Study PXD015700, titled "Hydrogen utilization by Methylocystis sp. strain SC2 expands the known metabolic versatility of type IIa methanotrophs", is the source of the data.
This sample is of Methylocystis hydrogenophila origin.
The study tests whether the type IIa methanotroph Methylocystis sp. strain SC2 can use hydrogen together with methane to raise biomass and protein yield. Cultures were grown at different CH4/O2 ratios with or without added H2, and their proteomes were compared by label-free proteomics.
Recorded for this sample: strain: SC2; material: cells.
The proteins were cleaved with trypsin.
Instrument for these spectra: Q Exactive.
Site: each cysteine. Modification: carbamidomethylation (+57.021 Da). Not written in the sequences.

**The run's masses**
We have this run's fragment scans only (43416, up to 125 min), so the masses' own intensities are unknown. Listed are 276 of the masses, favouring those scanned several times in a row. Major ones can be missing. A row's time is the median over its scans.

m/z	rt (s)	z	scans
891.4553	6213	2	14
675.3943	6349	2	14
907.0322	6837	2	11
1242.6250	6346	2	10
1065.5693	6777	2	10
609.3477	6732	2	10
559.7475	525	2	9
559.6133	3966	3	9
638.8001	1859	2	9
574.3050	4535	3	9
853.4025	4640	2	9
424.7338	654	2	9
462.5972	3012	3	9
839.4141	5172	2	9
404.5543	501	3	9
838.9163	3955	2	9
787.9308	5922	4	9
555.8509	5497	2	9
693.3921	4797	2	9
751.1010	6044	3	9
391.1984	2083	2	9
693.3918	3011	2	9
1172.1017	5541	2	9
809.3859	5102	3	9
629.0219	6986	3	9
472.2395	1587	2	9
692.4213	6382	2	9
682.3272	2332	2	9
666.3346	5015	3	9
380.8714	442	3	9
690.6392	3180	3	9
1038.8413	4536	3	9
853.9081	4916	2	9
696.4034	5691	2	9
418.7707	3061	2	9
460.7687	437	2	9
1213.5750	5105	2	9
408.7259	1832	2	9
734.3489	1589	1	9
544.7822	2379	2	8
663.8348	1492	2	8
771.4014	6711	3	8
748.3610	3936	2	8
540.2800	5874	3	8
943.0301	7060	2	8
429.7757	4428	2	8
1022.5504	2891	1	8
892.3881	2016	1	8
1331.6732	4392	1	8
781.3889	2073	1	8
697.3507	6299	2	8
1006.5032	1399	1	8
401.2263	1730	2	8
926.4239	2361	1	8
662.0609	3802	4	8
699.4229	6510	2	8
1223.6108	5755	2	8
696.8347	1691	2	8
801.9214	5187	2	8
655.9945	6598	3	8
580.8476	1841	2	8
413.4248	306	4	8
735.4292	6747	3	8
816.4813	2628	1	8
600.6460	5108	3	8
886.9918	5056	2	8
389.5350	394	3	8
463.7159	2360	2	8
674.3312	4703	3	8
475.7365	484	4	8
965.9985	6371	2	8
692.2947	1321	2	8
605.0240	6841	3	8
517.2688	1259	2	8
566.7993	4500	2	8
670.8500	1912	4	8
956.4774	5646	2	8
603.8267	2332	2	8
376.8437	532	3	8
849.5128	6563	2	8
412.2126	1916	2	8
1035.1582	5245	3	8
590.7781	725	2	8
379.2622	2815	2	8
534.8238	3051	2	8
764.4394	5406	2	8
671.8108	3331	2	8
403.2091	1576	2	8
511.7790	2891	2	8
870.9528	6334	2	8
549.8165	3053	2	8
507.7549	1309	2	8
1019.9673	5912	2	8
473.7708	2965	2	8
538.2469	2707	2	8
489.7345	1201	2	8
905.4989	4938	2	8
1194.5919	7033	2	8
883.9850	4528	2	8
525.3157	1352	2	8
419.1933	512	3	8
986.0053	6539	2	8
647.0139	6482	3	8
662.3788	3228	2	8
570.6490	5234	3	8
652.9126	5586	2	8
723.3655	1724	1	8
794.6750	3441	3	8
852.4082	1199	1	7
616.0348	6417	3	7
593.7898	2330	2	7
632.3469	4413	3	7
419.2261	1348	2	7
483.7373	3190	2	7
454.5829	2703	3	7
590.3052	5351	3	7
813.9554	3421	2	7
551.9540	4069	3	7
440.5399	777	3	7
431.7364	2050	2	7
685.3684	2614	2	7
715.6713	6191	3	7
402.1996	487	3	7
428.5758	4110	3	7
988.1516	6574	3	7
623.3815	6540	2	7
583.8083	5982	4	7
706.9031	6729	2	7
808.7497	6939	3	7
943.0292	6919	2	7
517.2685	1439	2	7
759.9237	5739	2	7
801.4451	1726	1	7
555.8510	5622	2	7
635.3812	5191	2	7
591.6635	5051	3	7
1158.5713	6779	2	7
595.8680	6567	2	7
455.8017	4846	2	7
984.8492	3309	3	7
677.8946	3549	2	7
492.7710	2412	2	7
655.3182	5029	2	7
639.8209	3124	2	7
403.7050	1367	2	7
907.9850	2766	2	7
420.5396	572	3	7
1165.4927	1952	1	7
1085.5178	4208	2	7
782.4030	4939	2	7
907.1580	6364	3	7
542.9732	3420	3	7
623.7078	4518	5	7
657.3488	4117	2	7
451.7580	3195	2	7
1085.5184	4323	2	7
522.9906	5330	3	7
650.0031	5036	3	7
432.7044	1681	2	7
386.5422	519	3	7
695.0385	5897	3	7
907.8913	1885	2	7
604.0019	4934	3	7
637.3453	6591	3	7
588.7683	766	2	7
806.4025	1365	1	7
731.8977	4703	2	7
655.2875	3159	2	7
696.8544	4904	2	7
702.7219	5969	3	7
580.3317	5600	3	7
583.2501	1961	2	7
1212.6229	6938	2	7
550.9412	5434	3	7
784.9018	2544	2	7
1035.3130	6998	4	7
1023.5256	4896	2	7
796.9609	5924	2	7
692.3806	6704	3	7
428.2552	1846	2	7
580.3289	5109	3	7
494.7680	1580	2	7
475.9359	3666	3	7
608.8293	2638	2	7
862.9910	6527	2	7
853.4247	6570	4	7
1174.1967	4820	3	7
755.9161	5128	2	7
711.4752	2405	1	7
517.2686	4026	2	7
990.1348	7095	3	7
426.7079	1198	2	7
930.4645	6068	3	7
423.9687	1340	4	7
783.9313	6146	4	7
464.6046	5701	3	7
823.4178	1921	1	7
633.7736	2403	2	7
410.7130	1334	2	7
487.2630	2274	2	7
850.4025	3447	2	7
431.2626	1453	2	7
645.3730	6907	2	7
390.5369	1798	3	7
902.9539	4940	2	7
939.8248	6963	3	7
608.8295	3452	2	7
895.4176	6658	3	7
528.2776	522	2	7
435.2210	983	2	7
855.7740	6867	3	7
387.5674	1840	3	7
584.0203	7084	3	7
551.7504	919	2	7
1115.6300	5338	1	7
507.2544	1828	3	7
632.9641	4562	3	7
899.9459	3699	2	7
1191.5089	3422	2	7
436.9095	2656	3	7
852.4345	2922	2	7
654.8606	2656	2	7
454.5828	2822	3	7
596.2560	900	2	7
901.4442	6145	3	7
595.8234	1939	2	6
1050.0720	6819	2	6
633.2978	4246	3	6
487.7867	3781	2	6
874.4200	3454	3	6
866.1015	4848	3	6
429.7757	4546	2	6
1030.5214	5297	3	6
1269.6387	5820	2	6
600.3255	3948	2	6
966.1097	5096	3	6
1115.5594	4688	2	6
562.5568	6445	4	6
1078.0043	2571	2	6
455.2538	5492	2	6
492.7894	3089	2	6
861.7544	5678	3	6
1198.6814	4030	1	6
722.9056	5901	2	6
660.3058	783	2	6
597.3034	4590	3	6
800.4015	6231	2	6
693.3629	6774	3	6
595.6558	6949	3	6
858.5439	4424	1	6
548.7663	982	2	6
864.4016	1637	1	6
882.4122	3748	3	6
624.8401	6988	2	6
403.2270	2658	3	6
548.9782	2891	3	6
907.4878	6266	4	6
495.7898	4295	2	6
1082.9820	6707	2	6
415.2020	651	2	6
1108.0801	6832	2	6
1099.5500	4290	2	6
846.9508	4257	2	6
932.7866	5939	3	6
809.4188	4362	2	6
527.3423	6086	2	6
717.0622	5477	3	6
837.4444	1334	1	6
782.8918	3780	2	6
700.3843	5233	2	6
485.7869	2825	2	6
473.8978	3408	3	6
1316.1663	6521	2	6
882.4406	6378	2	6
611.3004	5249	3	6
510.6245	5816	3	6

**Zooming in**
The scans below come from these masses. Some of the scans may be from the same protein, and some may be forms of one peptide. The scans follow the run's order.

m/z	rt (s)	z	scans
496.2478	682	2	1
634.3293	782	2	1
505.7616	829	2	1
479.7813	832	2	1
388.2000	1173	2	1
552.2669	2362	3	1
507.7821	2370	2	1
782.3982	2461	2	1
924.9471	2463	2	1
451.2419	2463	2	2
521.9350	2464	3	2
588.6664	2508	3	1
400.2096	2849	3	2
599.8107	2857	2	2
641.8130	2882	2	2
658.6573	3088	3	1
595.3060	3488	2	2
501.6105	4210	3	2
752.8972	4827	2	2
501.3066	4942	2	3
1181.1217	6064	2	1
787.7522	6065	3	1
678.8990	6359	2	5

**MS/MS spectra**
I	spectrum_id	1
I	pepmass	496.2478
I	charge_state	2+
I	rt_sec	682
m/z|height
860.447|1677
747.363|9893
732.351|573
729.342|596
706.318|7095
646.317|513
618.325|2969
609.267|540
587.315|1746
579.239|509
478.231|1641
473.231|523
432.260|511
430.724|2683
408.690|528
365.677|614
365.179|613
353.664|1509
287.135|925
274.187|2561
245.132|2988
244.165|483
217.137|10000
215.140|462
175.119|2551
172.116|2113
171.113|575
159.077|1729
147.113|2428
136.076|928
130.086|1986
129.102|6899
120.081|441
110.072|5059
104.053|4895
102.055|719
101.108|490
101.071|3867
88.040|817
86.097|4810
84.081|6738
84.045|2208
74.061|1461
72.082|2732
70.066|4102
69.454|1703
Sequences that fit:
1) MLEGEREK (highly likely, 85%)
2) other (less likely, 15%)
Ions assigned: 217.137 = a2; 747.363 = y6; 129.102 = y1-H2O; 84.081 = immonium K-NH3; 104.053 = immonium M; 86.097 = immonium L/I; 245.132 = b2; 618.325 = y5; 430.724 = y7 2+; 147.113 = y1; 84.045 = immonium E-H2O; 130.086 = y1-NH3; 860.447 = y7; 102.055 = immonium E; 365.179 = y6-H2O 2+; 432.260 = y3; 101.108 = immonium K

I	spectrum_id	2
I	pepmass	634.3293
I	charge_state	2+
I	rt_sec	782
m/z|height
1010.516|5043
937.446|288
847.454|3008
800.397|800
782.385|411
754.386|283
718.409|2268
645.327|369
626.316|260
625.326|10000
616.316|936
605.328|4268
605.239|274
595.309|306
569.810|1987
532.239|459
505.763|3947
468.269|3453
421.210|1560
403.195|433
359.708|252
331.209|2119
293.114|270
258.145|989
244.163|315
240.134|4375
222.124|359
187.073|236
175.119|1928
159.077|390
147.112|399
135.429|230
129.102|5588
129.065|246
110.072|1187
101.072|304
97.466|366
Sequences that fit:
1) EKYELHHGVR (almost certain, 99%)
Ions assigned: 625.326 = precursor-H2O 2+; 1010.516 = y8; 240.134 = b2-H2O; 605.328 = y5; 505.763 = y8 2+; 468.269 = y4; 847.454 = y7; 718.409 = y6; 331.209 = y3; 569.810 = y9 2+; 175.119 = y1; 421.210 = b3; 110.072 = immonium H; 258.145 = b2; 800.397 = b6; 532.239 = b4-H2O; 403.195 = b3-H2O; 782.385 = b6-H2O; 645.327 = b5-H2O; 937.446 = b7; 293.114 = int. YE; 359.708 = y6 2+

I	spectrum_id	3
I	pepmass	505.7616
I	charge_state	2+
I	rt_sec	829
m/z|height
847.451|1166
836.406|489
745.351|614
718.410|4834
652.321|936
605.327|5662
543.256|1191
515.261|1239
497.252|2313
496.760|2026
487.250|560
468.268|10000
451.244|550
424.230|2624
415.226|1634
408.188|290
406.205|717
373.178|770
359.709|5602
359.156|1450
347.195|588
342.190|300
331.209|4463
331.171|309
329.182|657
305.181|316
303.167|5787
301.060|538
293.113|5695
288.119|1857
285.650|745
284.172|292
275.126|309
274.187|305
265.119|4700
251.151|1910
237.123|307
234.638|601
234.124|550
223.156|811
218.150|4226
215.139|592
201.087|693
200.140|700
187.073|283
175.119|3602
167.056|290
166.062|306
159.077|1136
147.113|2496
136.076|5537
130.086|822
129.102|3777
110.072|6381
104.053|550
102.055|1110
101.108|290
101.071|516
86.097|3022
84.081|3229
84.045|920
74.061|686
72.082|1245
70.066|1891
Compared with scan 2, this peptide measures about 257.14 Da lighter. The peaks in common include that scan's y1, y3, y4, y5, y6, y6 2+ and y7. Moved by the same mass: scan 2's b6 to 543.256 (b4 here).
Sequences that fit:
1) YELHHGVR (almost certain, 99%)
Ions assigned: 468.268 = y4; 110.072 = immonium H; 303.167 = y5 2+; 293.113 = b2; 605.327 = y5; 359.709 = y6 2+; 136.076 = immonium Y; 718.410 = y6; 265.119 = a2; 331.209 = y3; 175.119 = y1; 86.097 = immonium L/I; 424.230 = y7 2+; 497.252 = precursor-NH3 2+; 496.760 = precursor-H2O 2+; 251.151 = int. LH; 415.226 = y7-H2O 2+; 72.082 = immonium V; 515.261 = a4; 543.256 = b4; 847.451 = y7; 102.055 = immonium E; 84.045 = immonium E-H2O; 223.156 = int. LH-CO; 234.638 = y4 2+; 451.244 = y4-NH3; 836.406 = b7; 275.126 = int. HH; 274.187 = y2

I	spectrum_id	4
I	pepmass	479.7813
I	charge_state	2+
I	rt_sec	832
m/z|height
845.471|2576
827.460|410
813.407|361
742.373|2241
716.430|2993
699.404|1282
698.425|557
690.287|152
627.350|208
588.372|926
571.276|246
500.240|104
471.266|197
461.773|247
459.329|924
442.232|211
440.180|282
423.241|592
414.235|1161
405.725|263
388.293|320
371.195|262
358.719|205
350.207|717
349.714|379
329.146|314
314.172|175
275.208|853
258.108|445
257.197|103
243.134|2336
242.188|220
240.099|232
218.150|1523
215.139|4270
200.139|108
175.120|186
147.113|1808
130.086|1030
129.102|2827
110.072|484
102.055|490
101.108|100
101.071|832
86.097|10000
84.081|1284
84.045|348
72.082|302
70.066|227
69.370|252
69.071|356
Sequences that fit:
1) IEQEALKK (almost certain, 99%)
Ions assigned: 86.097 = immonium L/I; 215.139 = a2; 716.430 = y6; 129.102 = y1-H2O; 845.471 = y7; 243.134 = b2; 147.113 = y1; 84.081 = immonium K-NH3; 699.404 = y6-NH3; 414.235 = y7-H2O 2+; 130.086 = y1-NH3; 588.372 = y5; 459.329 = y4; 275.208 = y2; 101.071 = immonium Q; 350.207 = y6-NH3 2+; 423.241 = y7 2+; 698.425 = y6-H2O; 102.055 = immonium E; 258.108 = int. EQ; 827.460 = y7-H2O; 349.714 = y6-H2O 2+; 84.045 = immonium E-H2O; 388.293 = y3; 329.146 = int. QEA; 371.195 = b3; 571.276 = b5; 240.099 = int. EQ-H2O; 242.188 = int. LK; 442.232 = int. QEAL; 358.719 = y6 2+; 471.266 = precursor-NH3 2+; 314.172 = int. EAL; 500.240 = b4; 257.197 = y2-H2O; 101.108 = immonium K

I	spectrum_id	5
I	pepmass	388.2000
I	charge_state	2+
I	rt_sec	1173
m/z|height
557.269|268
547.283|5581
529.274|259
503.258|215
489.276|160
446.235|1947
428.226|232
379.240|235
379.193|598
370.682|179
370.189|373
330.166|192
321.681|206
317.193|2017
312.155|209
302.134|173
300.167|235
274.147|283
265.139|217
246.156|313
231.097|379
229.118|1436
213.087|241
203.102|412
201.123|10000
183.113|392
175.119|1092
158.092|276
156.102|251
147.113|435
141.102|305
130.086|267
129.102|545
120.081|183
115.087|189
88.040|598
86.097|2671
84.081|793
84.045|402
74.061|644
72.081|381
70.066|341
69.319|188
Sequences that fit:
1) DLTEAAR (almost certain, 99%)
Ions assigned: 201.123 = a2; 547.283 = y5; 86.097 = immonium L/I; 317.193 = y3; 446.235 = y4; 229.118 = b2; 175.119 = y1; 74.061 = immonium T; 379.193 = precursor-H2O 2+; 88.040 = a1; 203.102 = int. TE-CO; 84.045 = immonium E-H2O; 231.097 = int. TE; 246.156 = y2; 274.147 = y5 2+; 158.092 = y1-NH3; 529.274 = y5-H2O; 213.087 = int. TE-H2O; 300.167 = y3-NH3; 428.226 = y4-H2O; 265.139 = y5-H2O 2+; 312.155 = b3-H2O; 321.681 = y6-H2O 2+; 330.166 = b3; 302.134 = int. TEA

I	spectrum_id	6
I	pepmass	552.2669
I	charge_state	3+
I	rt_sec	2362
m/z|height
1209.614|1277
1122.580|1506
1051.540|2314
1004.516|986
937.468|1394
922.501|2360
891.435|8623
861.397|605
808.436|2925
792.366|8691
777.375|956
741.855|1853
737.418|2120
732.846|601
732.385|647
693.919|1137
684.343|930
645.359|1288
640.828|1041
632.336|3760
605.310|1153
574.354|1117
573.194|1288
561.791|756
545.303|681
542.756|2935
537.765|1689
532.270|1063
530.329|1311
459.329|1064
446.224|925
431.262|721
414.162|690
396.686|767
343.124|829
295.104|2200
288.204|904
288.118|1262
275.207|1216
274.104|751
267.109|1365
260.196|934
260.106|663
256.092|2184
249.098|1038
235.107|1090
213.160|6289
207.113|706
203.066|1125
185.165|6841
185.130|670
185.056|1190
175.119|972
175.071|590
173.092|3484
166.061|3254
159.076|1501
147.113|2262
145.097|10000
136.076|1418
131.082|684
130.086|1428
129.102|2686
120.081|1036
Sequences that fit:
1) TADSASAENAYDALKK (almost certain, 99%)
Ions assigned: 145.097 = a2; 173.092 = b2; 129.102 = y1-H2O; 922.501 = y8; 1051.540 = y9; 147.113 = y1; 256.092 = int. ADS-H2O; 737.418 = y6; 741.855 = y14 2+; 1122.580 = y10; 130.086 = y1-NH3; 136.076 = immonium Y; 1209.614 = y11; 288.118 = b3; 275.207 = y2; 605.310 = y11 2+; 574.354 = y5; 459.329 = y4; 640.828 = y12 2+; 777.375 = y15 2+; 684.343 = y13 2+; 561.791 = y10 2+; 274.104 = int. ADS; 732.846 = y14-H2O 2+
Probable second peptide in the scan: VLVCSQEIR [z=2] - 175.119 = y1; 213.160 = b2; 288.204 = y2; 545.303 = y4; 632.336 = y5; 792.366 = y6; 891.435 = y7; 1004.516 = y8

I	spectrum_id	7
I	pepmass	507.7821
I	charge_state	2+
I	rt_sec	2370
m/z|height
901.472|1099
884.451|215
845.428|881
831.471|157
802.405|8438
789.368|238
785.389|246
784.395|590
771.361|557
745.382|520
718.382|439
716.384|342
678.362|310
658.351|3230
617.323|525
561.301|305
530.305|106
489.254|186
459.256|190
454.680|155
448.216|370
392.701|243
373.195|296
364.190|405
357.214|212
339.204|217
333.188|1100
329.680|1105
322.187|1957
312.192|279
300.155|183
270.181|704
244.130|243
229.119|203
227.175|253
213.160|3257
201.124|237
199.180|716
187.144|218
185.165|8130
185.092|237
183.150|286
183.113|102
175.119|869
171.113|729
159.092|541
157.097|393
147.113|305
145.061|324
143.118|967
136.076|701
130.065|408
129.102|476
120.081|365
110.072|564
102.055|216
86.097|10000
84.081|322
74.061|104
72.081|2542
Sequences that fit:
1) VIGQEEAIR (highly likely, 85%)
2) other (less likely, 15%)
Ions assigned: 86.097 = immonium L/I; 802.405 = y7; 185.165 = a2; 213.160 = b2; 72.081 = immonium V; 143.118 = int. IG-CO; 175.119 = y1; 171.113 = int. IG; 270.181 = b3; 784.395 = y7-H2O; 617.323 = y5; 745.382 = y6; 364.190 = y6-H2O 2+; 373.195 = y6 2+; 392.701 = y7-H2O 2+; 102.055 = immonium E

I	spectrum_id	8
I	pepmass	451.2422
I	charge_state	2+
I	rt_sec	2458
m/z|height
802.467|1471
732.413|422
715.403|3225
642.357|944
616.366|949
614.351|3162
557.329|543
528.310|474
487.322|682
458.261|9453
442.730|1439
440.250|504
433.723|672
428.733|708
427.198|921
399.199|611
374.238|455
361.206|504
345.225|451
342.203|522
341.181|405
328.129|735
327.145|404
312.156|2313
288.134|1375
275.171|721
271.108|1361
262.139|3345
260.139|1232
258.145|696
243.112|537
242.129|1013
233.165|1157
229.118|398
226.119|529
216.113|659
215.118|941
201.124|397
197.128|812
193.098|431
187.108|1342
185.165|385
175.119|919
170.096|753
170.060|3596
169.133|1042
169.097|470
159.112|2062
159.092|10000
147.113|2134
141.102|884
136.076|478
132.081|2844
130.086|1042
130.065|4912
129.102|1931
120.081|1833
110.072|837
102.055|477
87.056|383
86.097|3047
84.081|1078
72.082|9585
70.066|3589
Sequences that fit:
1) WTGVPVDK (almost certain, 99%)
Ions assigned: 159.092 = immonium W; 72.082 = immonium V; 458.261 = y4; 70.066 = immonium P; 262.139 = y2; 715.403 = y7; 614.351 = y6; 312.156 = int. PVD; 147.113 = y1; 129.102 = y1-H2O; 442.730 = precursor-NH3 2+; 288.134 = b2; 260.139 = a2; 84.081 = immonium K-NH3; 130.086 = y1-NH3; 169.133 = int. VP-CO; 197.128 = int. VP; 258.145 = int. TGV; 557.329 = y5; 361.206 = y3; 440.250 = y4-H2O; 327.145 = b3-H2O

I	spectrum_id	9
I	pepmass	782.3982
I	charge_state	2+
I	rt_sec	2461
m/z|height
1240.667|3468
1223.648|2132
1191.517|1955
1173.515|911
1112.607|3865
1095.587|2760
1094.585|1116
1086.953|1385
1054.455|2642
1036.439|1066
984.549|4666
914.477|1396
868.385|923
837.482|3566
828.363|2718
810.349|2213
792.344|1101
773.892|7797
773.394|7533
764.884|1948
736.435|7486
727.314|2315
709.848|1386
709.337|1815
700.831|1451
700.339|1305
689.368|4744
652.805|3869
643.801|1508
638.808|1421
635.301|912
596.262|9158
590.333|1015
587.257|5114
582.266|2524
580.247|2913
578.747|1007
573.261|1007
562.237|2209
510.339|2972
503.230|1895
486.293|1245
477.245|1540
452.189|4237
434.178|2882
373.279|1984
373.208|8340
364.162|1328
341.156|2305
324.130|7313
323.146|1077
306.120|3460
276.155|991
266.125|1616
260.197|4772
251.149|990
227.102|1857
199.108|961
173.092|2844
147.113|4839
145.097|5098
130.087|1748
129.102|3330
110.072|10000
Sequences that fit:
1) EGHQQFTPEHILK (almost certain, 99%)
Ions assigned: 110.072 = immonium H; 596.262 = b10 2+; 773.892 = precursor-NH3 2+; 773.394 = precursor-H2O 2+; 736.435 = y6; 324.130 = b3; 587.257 = b10-H2O 2+; 147.113 = y1; 260.197 = y2; 689.368 = y11 2+; 984.549 = y8; 452.189 = b4; 652.805 = b11 2+; 1112.607 = y9; 837.482 = y7; 1240.667 = y10; 306.120 = b3-H2O; 129.102 = y1-H2O; 510.339 = y4; 580.247 = b5; 434.178 = b4-H2O; 1095.587 = y9-NH3; 828.363 = b7; 1054.455 = b9; 727.314 = b6; 810.349 = b7-H2O; 562.237 = b5-H2O; 1223.648 = y10-NH3; 373.279 = y3; 1191.517 = b10; 227.102 = int. PE; 130.087 = y1-NH3; 266.125 = int. HQ; 477.245 = int. PEHI; 643.801 = b11-H2O 2+; 700.831 = b12-NH3 2+; 364.162 = b6 2+; 700.339 = b12-H2O 2+; 323.146 = int. GHQ; 1036.439 = b9-H2O; 590.333 = int. PEHIL; 251.149 = int. HI; 199.108 = int. TP; 1173.515 = b10-H2O

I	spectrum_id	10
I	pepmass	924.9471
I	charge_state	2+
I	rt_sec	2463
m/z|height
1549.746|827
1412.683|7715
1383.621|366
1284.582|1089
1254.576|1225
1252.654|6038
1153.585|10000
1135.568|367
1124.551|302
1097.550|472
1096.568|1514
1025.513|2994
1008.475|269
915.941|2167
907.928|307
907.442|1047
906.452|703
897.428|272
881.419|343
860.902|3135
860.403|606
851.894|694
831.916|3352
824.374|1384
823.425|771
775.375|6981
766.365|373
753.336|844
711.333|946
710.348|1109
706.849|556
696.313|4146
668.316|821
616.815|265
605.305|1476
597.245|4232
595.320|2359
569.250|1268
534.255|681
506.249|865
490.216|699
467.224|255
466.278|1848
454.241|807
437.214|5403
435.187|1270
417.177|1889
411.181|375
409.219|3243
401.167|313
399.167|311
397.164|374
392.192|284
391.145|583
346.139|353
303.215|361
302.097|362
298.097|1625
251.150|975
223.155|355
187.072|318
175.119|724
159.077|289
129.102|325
Sequences that fit:
1) GELHCVGATTLN[Deamidated]EYRK (almost certain, 99%)
Ions assigned: 1153.585 = y10; 1412.683 = y12; 775.375 = y13 2+; 1252.654 = y11; 437.214 = b4; 597.245 = b5; 696.313 = b6; 831.916 = y14 2+; 409.219 = a4; 595.320 = y4; 915.941 = precursor-H2O 2+; 466.278 = y3; 298.097 = int. HC; 1096.568 = y9; 824.374 = b8; 569.250 = a5; 1254.576 = b12; 710.348 = y5; 251.150 = int. LH; 753.336 = b7; 1549.746 = y13; 668.316 = a6; 823.425 = y6; 851.894 = b15 2+; 706.849 = y12 2+; 411.181 = int. LHC; 397.164 = int. HCV; 766.365 = y13-H2O 2+; 1135.568 = y10-H2O; 1383.621 = b13; 303.215 = y2; 223.155 = int. LH-CO; 129.102 = y1-H2O; 187.072 = b2; 159.077 = a2

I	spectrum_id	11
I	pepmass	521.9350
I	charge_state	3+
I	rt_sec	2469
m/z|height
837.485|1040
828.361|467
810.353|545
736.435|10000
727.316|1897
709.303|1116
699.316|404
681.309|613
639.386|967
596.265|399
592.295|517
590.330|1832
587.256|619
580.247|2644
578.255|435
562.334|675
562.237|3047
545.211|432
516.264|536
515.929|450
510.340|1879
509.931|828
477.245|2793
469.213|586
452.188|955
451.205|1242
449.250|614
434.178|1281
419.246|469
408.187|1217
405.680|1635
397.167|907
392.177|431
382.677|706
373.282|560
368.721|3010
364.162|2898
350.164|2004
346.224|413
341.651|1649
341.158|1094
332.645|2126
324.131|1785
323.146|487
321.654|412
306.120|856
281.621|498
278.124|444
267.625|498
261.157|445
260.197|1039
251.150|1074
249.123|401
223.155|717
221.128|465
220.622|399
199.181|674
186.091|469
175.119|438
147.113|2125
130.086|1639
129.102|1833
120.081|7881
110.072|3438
Same neutral mass as scan 9, in a different charge state and at about the same time. Shared peaks include that scan's b7, b10 2+, y1, y2, y3, y4, y6 and y7.
Sequences that fit:
1) EGHQQFTPEHILK (almost certain, 99%)
Ions assigned: 736.435 = y6; 120.081 = immonium F; 110.072 = immonium H; 562.237 = b5-H2O; 368.721 = y6 2+; 364.162 = b6 2+; 477.245 = int. PEHI; 580.247 = b5; 147.113 = y1; 727.316 = b6; 510.340 = y4; 129.102 = y1-H2O; 590.330 = int. PEHIL; 324.131 = b3; 130.086 = y1-NH3; 405.680 = b7-H2O 2+; 434.178 = b4-H2O; 451.205 = int. GHQQ; 709.303 = b6-H2O; 251.150 = int. HI; 837.485 = y7; 260.197 = y2; 639.386 = y5; 452.188 = b4; 306.120 = b3-H2O; 223.155 = int. HI-CO; 587.256 = b10-H2O 2+; 373.282 = y3; 810.353 = b7-H2O; 516.264 = precursor-NH3 3+; 281.621 = b5-H2O 2+; 323.146 = int. GHQ; 419.246 = y7 2+; 828.361 = b7; 221.128 = int. FT-CO; 515.929 = precursor-H2O 3+; 699.316 = a6; 249.123 = int. FT; 596.265 = b10 2+

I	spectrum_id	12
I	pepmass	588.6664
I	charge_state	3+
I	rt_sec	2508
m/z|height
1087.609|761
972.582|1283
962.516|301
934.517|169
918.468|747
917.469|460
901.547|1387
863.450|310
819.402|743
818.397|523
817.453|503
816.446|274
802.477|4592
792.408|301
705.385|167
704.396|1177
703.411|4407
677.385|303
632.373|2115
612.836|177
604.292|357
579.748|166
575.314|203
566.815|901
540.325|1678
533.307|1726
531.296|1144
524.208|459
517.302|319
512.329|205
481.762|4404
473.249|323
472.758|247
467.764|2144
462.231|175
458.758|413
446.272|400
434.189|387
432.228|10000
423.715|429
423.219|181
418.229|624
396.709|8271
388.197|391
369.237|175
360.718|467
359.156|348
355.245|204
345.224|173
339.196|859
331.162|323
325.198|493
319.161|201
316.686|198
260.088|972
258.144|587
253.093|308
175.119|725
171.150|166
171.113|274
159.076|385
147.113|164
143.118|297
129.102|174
Sequences that fit:
1) RVVGQHDAVVAVSTAVR (almost certain, 99%)
Ions assigned: 432.228 = b8 2+; 396.709 = b7 2+; 802.477 = y8; 703.411 = y7; 481.762 = b9 2+; 632.373 = y6; 533.307 = y5; 540.325 = b5; 901.547 = y9; 972.582 = y10; 531.296 = b10 2+; 566.815 = b11 2+; 339.196 = b6 2+; 1087.609 = y11; 175.119 = y1; 258.144 = int. AVS; 423.715 = b8-NH3 2+; 446.272 = y4; 388.197 = b7-NH3 2+; 473.249 = b9-NH3 2+; 863.450 = b8; 253.093 = int. HD; 677.385 = b6; 792.408 = b7; 962.516 = b9; 143.118 = int. AV-CO; 171.113 = int. AV; 472.758 = b9-H2O 2+; 512.329 = a5; 355.245 = b3; 423.219 = b8-H2O 2+; 612.836 = y12 2+; 345.224 = y3; 934.517 = a9; 705.385 = y14 2+

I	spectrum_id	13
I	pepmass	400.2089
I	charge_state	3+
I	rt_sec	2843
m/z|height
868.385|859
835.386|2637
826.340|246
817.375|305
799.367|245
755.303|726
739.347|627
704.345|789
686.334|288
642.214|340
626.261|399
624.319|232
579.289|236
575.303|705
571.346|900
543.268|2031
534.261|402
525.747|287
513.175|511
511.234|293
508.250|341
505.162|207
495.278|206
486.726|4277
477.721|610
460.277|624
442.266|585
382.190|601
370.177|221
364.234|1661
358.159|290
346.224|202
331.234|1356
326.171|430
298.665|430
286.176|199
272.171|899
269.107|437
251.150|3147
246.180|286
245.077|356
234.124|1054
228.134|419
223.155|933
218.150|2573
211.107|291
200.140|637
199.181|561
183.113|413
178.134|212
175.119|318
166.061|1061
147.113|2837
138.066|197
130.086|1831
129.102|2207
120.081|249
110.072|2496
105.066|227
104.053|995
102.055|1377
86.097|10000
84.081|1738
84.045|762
Sequences that fit:
1) LLHMEDELAK (almost certain, 99%)
Ions assigned: 86.097 = immonium L/I; 486.726 = y8 2+; 251.150 = int. LH; 147.113 = y1; 835.386 = y7; 218.150 = y2; 110.072 = immonium H; 129.102 = y1-H2O; 543.268 = y9 2+; 130.086 = y1-NH3; 84.081 = immonium K-NH3; 364.234 = b3; 102.055 = immonium E; 331.234 = y3; 104.053 = immonium M; 223.155 = int. LH-CO; 868.385 = b7; 704.345 = y6; 84.045 = immonium E-H2O; 575.303 = y5; 200.140 = y2-H2O; 739.347 = b6; 460.277 = y4; 477.721 = y8-H2O 2+; 382.190 = int. LHM; 442.266 = y4-H2O; 199.181 = a2; 513.175 = int. HMED; 269.107 = int. HM; 534.261 = y9-H2O 2+; 245.077 = int. ED; 817.375 = y7-H2O; 511.234 = int. LHME; 358.159 = int. DEL; 686.334 = y6-H2O; 624.319 = b5; 370.177 = b6 2+; 505.162 = int. MEDE; 495.278 = b4; 346.224 = b3-H2O

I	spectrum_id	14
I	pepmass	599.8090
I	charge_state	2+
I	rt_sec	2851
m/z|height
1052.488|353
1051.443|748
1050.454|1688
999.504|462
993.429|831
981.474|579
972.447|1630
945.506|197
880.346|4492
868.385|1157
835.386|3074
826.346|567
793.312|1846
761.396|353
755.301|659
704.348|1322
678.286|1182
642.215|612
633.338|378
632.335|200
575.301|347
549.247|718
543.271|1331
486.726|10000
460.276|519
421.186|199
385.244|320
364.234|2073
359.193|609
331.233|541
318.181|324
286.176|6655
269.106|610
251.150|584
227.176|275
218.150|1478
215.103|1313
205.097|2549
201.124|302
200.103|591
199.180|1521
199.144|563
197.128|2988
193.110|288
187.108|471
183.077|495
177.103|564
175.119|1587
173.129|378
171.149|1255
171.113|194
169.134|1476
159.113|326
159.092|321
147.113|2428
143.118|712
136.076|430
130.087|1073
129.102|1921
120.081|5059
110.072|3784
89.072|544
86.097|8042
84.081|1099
The same neutral mass as scan 13, in a different charge state and at about the same time. Shared peaks include scan 13's y2, y3, y4, y5, y6, y7, y8 2+ and y9 2+.
Sequences that fit:
1) LLHMEDELAK (almost certain, 99%)
Ions assigned: 486.726 = y8 2+; 86.097 = immonium L/I; 110.072 = immonium H; 835.386 = y7; 147.113 = y1; 364.234 = b3; 129.102 = y1-H2O; 972.447 = y8; 199.180 = a2; 218.150 = y2; 543.271 = y9 2+; 704.348 = y6; 868.385 = b7; 84.081 = immonium K-NH3; 130.087 = y1-NH3; 269.106 = int. HM; 251.150 = int. LH; 981.474 = b8; 331.233 = y3; 460.276 = y4; 575.301 = y5; 201.124 = y2-NH3; 227.176 = b2
Probable second peptide in the scan: FGLSDEQMDR [z=2] - 175.119 = y1; 205.097 = b2; 318.181 = b3; 421.186 = y3; 549.247 = y4; 678.286 = y5; 793.312 = y6; 880.346 = y7; 993.429 = y8; 1050.454 = y9

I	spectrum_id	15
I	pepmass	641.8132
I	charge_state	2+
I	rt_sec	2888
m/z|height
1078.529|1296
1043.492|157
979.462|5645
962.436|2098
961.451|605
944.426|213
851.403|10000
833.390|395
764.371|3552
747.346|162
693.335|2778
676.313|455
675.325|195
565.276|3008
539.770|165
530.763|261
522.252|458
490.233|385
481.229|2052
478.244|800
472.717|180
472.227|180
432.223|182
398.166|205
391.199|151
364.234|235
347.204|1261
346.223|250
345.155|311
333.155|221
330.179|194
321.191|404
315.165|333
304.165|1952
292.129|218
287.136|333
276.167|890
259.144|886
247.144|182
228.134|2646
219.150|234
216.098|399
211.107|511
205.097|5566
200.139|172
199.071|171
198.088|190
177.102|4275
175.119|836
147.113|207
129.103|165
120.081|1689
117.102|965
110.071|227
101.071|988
Sequences that fit:
1) GFVQSAQSMATR (almost certain, 99%)
Ions assigned: 851.403 = y8; 979.462 = y9; 205.097 = b2; 177.102 = a2; 764.371 = y7; 565.276 = y5; 693.335 = y6; 228.134 = int. VQ; 962.436 = y9-NH3; 481.229 = y9-H2O 2+; 304.165 = b3; 120.081 = immonium F; 1078.529 = y10; 347.204 = y3; 101.071 = immonium Q; 276.167 = y2; 175.119 = y1; 478.244 = y4; 961.451 = y9-H2O; 676.313 = y6-NH3; 216.098 = int. QS; 833.390 = y8-H2O; 490.233 = y9 2+; 287.136 = int. QSA; 315.165 = int. VQS; 530.763 = y10-H2O 2+; 219.150 = int. FV-CO; 675.325 = y6-H2O; 330.179 = y3-NH3; 198.088 = int. QS-H2O; 247.144 = int. FV; 432.223 = b4; 200.139 = int. VQ-CO; 539.770 = y10 2+; 747.346 = y7-NH3

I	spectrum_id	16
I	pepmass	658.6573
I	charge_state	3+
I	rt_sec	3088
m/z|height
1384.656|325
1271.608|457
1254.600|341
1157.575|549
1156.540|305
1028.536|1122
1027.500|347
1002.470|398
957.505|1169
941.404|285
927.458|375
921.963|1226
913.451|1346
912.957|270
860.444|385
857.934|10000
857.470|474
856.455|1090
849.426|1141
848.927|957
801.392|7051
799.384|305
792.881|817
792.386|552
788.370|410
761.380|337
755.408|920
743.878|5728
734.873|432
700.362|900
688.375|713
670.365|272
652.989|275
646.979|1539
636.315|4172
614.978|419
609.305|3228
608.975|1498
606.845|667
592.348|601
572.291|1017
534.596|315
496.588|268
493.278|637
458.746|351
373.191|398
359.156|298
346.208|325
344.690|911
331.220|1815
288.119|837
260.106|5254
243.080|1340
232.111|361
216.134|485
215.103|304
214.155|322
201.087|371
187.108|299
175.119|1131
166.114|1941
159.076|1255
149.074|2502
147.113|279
Sequences that fit:
1) MQIDSKPEELDELDRR (almost certain, 99%)
Ions assigned: 857.934 = y14 2+; 801.392 = y13 2+; 743.878 = y12 2+; 260.106 = b2; 636.315 = y10 2+; 166.114 = y2 2+; 331.220 = y2; 913.451 = y15-NH3 2+; 243.080 = b2-NH3; 921.963 = y15 2+; 849.426 = y14-NH3 2+; 175.119 = y1; 572.291 = y14 3+; 848.927 = y14-H2O 2+; 344.690 = y5 2+; 700.362 = y11 2+; 792.881 = y13-NH3 2+; 688.375 = y5; 792.386 = y13-H2O 2+; 216.134 = int. SK; 734.873 = y12-H2O 2+; 614.978 = y15 3+; 373.191 = b3; 232.111 = a2; 458.746 = y7 2+; 1254.600 = y10-NH3; 534.596 = y13 3+; 670.365 = y5-H2O; 912.957 = y15-H2O 2+
Probable second peptide in the scan: SAEATTYVFAGAK [z=2] - 147.113 = y1; 159.076 = b2; 288.119 = b3; 346.208 = y4; 359.156 = b4; 493.278 = y5; 592.348 = y6; 755.408 = y7; 856.455 = y8; 957.505 = y9; 1028.536 = y10

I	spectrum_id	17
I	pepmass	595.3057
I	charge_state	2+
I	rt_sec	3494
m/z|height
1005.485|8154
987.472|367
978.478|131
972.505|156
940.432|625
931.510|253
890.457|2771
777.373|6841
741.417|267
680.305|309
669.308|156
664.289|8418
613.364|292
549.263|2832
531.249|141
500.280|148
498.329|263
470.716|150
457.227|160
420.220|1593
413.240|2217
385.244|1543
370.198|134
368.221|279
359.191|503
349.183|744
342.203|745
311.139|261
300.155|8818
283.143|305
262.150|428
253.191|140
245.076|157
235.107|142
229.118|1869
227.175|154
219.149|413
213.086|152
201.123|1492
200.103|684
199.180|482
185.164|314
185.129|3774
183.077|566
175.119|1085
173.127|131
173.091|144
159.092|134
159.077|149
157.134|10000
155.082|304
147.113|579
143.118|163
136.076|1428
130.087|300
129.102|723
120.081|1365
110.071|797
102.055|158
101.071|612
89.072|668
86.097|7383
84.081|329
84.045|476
Sequences that fit:
1) AIDLIDEASSR (almost certain, 99%)
Ions assigned: 157.134 = a2; 300.155 = b3; 664.289 = y6; 1005.485 = y9; 86.097 = immonium L/I; 777.373 = y7; 185.129 = b2; 549.263 = y5; 890.457 = y8; 413.240 = b4; 229.118 = int. ID; 420.220 = y4; 385.244 = a4; 201.123 = int. ID-CO; 175.119 = y1; 342.203 = int. IDL; 349.183 = y3; 199.180 = int. LI-CO; 84.045 = immonium E-H2O; 262.150 = y2; 987.472 = y9-H2O; 457.227 = int. DLID; 102.055 = immonium E; 245.076 = int. DE; 227.175 = int. LI; 159.077 = int. AS; 531.249 = y5-H2O

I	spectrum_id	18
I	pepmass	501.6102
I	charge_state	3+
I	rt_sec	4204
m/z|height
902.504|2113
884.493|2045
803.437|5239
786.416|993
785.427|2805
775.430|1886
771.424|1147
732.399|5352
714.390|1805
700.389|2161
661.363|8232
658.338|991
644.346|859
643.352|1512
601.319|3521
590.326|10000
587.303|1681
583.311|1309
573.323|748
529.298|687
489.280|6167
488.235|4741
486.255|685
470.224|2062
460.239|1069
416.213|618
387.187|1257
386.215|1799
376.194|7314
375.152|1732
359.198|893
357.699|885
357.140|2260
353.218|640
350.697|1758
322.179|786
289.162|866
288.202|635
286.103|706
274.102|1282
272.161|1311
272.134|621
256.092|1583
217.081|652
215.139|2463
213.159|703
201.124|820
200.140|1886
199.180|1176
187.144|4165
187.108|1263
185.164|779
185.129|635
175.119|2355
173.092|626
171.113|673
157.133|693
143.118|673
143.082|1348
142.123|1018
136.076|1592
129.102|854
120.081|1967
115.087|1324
Sequences that fit:
1) ITDSAIVAAATLSNR (almost certain, 99%)
Ions assigned: 590.326 = y5; 661.363 = y6; 376.194 = y3; 489.280 = y4; 732.399 = y7; 803.437 = y8; 488.235 = b5; 187.144 = a2; 601.319 = b6; 785.427 = y8-H2O; 215.139 = b2; 175.119 = y1; 700.389 = b7; 902.504 = y9; 470.224 = b5-H2O; 884.493 = y9-H2O; 714.390 = y7-H2O; 375.152 = int. TDSA; 256.092 = int. DSA-H2O; 643.352 = y6-H2O; 143.082 = int. AA; 115.087 = int. AA-CO; 272.161 = int. SAI; 583.311 = b6-H2O; 274.102 = int. DSA; 387.187 = int. DSAI; 771.424 = b8; 460.239 = a5; 786.416 = y8-NH3; 357.699 = y7-H2O 2+; 289.162 = y2; 201.124 = int. LS; 322.179 = y6-H2O 2+; 185.164 = int. IV-CO; 573.323 = a6; 213.159 = int. IV; 157.133 = int. AI-CO; 171.113 = int. VA; 143.118 = int. VA-CO; 217.081 = int. TD; 185.129 = int. AI; 173.092 = int. AT; 272.134 = y2-NH3; 416.213 = int. TLSN

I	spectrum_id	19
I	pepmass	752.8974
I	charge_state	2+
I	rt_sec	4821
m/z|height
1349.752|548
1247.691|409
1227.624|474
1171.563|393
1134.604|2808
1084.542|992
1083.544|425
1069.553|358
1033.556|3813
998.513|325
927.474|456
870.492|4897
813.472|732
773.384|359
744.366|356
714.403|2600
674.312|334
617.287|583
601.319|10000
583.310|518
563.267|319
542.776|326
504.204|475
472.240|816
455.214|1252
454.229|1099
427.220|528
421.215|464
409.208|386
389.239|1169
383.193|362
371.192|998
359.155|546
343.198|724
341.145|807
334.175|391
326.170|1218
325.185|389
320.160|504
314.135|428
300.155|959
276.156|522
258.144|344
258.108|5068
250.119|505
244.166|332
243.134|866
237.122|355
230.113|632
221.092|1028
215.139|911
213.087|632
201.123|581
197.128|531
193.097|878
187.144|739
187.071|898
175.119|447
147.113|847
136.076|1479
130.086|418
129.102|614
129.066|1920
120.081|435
Sequences that fit:
1) AGELTYGVIPDLEK (almost certain, 99%)
Ions assigned: 601.319 = y5; 258.108 = b3; 870.492 = y8; 1033.556 = y9; 1134.604 = y10; 714.403 = y6; 129.066 = b2; 136.076 = immonium Y; 455.214 = int. PDLE; 326.170 = int. IPD; 389.239 = y3; 454.229 = b5-H2O; 221.092 = int. YG; 371.192 = b4; 300.155 = int. GEL; 215.139 = int. LT; 187.071 = int. GE; 193.097 = int. YG-CO; 243.134 = int. EL; 147.113 = y1; 472.240 = b5; 187.144 = int. LT-CO; 813.472 = y7; 343.198 = a4; 230.113 = a3; 213.087 = int. PD; 129.102 = y1-H2O; 617.287 = b6-H2O; 197.128 = int. LT-H2O; 276.156 = y2; 583.310 = y5-H2O; 320.160 = int. YGV; 130.086 = y1-NH3; 1247.691 = y11; 773.384 = b8-H2O; 258.144 = y2-H2O; 674.312 = b7-H2O

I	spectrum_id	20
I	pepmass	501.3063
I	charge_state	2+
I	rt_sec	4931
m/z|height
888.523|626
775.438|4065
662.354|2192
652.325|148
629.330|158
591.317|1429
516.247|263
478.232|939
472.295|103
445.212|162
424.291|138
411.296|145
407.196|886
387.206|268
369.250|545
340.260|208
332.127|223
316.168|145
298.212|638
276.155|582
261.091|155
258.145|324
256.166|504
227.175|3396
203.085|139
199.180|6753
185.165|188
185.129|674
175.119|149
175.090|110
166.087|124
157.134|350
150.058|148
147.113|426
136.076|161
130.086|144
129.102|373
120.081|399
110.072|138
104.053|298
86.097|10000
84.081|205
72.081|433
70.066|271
Sequences that fit:
1) LLLALAMEK (almost certain, 99%)
Ions assigned: 86.097 = immonium L/I; 199.180 = a2; 775.438 = y7; 227.175 = b2; 662.354 = y6; 591.317 = y5; 478.232 = y4; 407.196 = y3; 185.129 = int. LA; 298.212 = int. LLA; 888.523 = y8; 276.155 = y2; 369.250 = int. LALA; 256.166 = int. ALA; 147.113 = y1; 129.102 = y1-H2O; 157.134 = int. LA-CO; 258.145 = y2-H2O; 104.053 = immonium M; 387.206 = int. ALAM; 332.127 = int. AME; 340.260 = b3; 84.081 = immonium K-NH3; 445.212 = int. LAME; 261.091 = int. ME; 316.168 = int. LAM; 411.296 = b4; 130.086 = y1-NH3; 203.085 = int. AM; 175.090 = int. AM-CO

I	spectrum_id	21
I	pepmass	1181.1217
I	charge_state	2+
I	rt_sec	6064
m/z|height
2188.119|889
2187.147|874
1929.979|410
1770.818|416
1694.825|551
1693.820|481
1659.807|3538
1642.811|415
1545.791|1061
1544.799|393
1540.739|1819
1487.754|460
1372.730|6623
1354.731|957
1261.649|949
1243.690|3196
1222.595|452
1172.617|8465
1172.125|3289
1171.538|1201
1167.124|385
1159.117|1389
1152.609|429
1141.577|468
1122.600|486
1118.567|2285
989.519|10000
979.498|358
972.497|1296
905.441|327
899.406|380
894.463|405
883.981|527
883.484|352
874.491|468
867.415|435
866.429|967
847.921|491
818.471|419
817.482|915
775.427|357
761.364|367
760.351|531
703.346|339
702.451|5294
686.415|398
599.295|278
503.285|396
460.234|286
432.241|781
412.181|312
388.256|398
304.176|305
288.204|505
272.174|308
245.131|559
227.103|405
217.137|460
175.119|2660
Sequences that fit:
1) RFQPVFVDEPTVEDTISILR (almost certain, 99%)
Ions assigned: 989.519 = b8; 1172.617 = precursor-NH3 2+; 1372.730 = y12; 702.451 = y6; 1659.807 = b14; 1172.125 = precursor-H2O 2+; 1243.690 = y11; 175.119 = y1; 1118.567 = b9; 972.497 = b8-NH3; 1354.731 = y12-H2O; 817.482 = y7; 2188.119 = y19-NH3; 2187.147 = b19; 432.241 = b3; 288.204 = y2; 874.491 = b7; 1487.754 = y13; 227.103 = int. EP; 1544.799 = b13; 775.427 = b6; 304.176 = b2; 599.295 = b10-H2O 2+

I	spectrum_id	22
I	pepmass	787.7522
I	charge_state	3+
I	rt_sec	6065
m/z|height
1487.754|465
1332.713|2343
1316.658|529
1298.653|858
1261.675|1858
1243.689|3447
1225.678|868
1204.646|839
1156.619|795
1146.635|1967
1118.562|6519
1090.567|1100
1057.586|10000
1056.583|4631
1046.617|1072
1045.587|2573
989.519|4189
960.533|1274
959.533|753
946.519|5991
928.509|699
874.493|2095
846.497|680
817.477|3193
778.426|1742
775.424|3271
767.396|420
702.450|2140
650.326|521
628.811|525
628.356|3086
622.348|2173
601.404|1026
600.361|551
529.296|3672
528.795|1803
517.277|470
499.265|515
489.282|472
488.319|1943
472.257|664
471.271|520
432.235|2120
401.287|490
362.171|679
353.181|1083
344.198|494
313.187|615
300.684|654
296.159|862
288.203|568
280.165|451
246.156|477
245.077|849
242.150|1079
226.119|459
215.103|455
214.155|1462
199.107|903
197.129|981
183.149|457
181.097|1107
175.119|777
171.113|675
Same neutral mass as scan 21, in a different charge state and at about the same time. The peaks in common include scan 21's b8, b9, y1, y2, y6, y7, y11 and y13.
Sequences that fit:
1) RFQPVFVDEPTVEDTISILR (almost certain, 99%)
Ions assigned: 1118.562 = b9; 946.519 = y8; 989.519 = b8; 1243.689 = y11; 775.424 = b6; 817.477 = y7; 628.356 = b5; 1045.587 = y9; 622.348 = y11 2+; 702.450 = y6; 432.235 = b3; 874.493 = b7; 1146.635 = y10; 488.319 = y4; 181.097 = int. PT-H2O; 1090.567 = a9; 601.404 = y5; 197.129 = int. PV; 199.107 = int. PT; 1225.678 = y11-H2O; 1298.653 = b11-H2O; 245.077 = int. DE; 175.119 = y1; 928.509 = y8-H2O; 846.497 = a7; 362.171 = int. FVD; 171.113 = int. PT-CO; 472.257 = int. FQPV; 288.203 = y2; 600.361 = a5; 1316.658 = b11; 650.326 = b11-NH3 2+; 344.198 = int. PVF; 401.287 = y3; 1487.754 = y13; 226.119 = int. QP; 215.103 = int. VD
Probable second peptide in the scan: QLAGFPPLVFAGEAR [z=2] - 242.150 = b2; 246.156 = y2; 313.187 = b3; 517.277 = b5; 959.533 = y9; 1056.583 = y10

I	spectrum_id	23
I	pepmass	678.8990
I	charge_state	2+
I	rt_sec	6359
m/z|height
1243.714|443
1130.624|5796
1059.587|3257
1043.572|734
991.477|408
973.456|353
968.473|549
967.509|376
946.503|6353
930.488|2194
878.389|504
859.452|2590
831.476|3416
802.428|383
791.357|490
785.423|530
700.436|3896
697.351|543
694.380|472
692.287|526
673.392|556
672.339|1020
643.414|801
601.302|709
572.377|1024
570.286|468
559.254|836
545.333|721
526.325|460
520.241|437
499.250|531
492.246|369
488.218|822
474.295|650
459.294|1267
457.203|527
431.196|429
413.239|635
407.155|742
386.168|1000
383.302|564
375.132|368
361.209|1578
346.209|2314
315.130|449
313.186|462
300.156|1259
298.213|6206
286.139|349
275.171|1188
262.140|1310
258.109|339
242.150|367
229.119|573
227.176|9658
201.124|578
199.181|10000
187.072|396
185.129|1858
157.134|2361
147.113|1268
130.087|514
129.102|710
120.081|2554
Sequences that fit:
1) LLALDMGALIAGAK (almost certain, 99%)
Ions assigned: 199.181 = a2; 227.176 = b2; 946.503 = y10; 298.213 = b3; 1130.624 = y12; 700.436 = y8; 831.476 = y9; 1059.587 = y11; 157.134 = int. LA-CO; 346.209 = y4; 185.129 = int. LA; 147.113 = y1; 459.294 = y5; 300.156 = int. ALD; 275.171 = y3; 572.377 = y6; 643.414 = y7; 129.102 = y1-H2O; 413.239 = int. LALD; 201.124 = y2-NH3; 229.119 = int. LD; 785.423 = b8; 130.087 = y1-NH3; 313.186 = int. IAGA; 526.325 = b5; 1243.714 = y13; 431.196 = int. ALDM; 375.132 = int. DMGA; 242.150 = int. GAL

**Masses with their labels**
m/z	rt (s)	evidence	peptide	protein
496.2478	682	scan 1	MLEGEREK	clpB
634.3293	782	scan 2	EKYELHHGVR	clpB
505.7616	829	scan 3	YELHHGVR	clpB
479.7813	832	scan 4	IEQEALKK	clpB
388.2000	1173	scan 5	DLTEAAR	clpB
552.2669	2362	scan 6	TADSASAENAYDALKK	clpB
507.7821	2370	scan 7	VIGQEEAIR	a variant or close relative of clpB
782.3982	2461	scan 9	EGHQQFTPEHILK	clpB
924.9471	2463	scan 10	GELHCVGATTLN[Deamidated]EYRK	clpB
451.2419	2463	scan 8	WTGVPVDK	clpB
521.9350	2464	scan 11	EGHQQFTPEHILK	clpB
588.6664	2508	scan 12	RVVGQHDAVVAVSTAVR	clpB
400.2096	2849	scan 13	LLHMEDELAK	clpB
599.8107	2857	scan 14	LLHMEDELAK	clpB
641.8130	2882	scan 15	GFVQSAQSMATR	clpB
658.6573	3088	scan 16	MQIDSKPEELDELDRR	clpB
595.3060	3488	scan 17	AIDLIDEASSR	clpB
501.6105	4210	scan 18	ITDSAIVAAATLSNR	clpB
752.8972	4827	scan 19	AGELTYGVIPDLEK	clpB
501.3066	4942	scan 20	LLLALAMEK	clpB
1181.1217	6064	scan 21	RFQPVFVDEPTVEDTISILR	clpB
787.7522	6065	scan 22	RFQPVFVDEPTVEDTISILR	clpB
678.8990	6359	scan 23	LLALDMGALIAGAK	clpB

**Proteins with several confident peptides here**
- Scans 1, 2, 3, 4, 5, 6, 7, 8, 9, 10, 11, 12, 13, 14, 15, 16, 17, 18, 19, 20, 21, 22 and 23: 20 peptides of Chaperone protein ClpB (clpB, A0A3G8M8C9, Methylocystis rosea) or of its close relatives.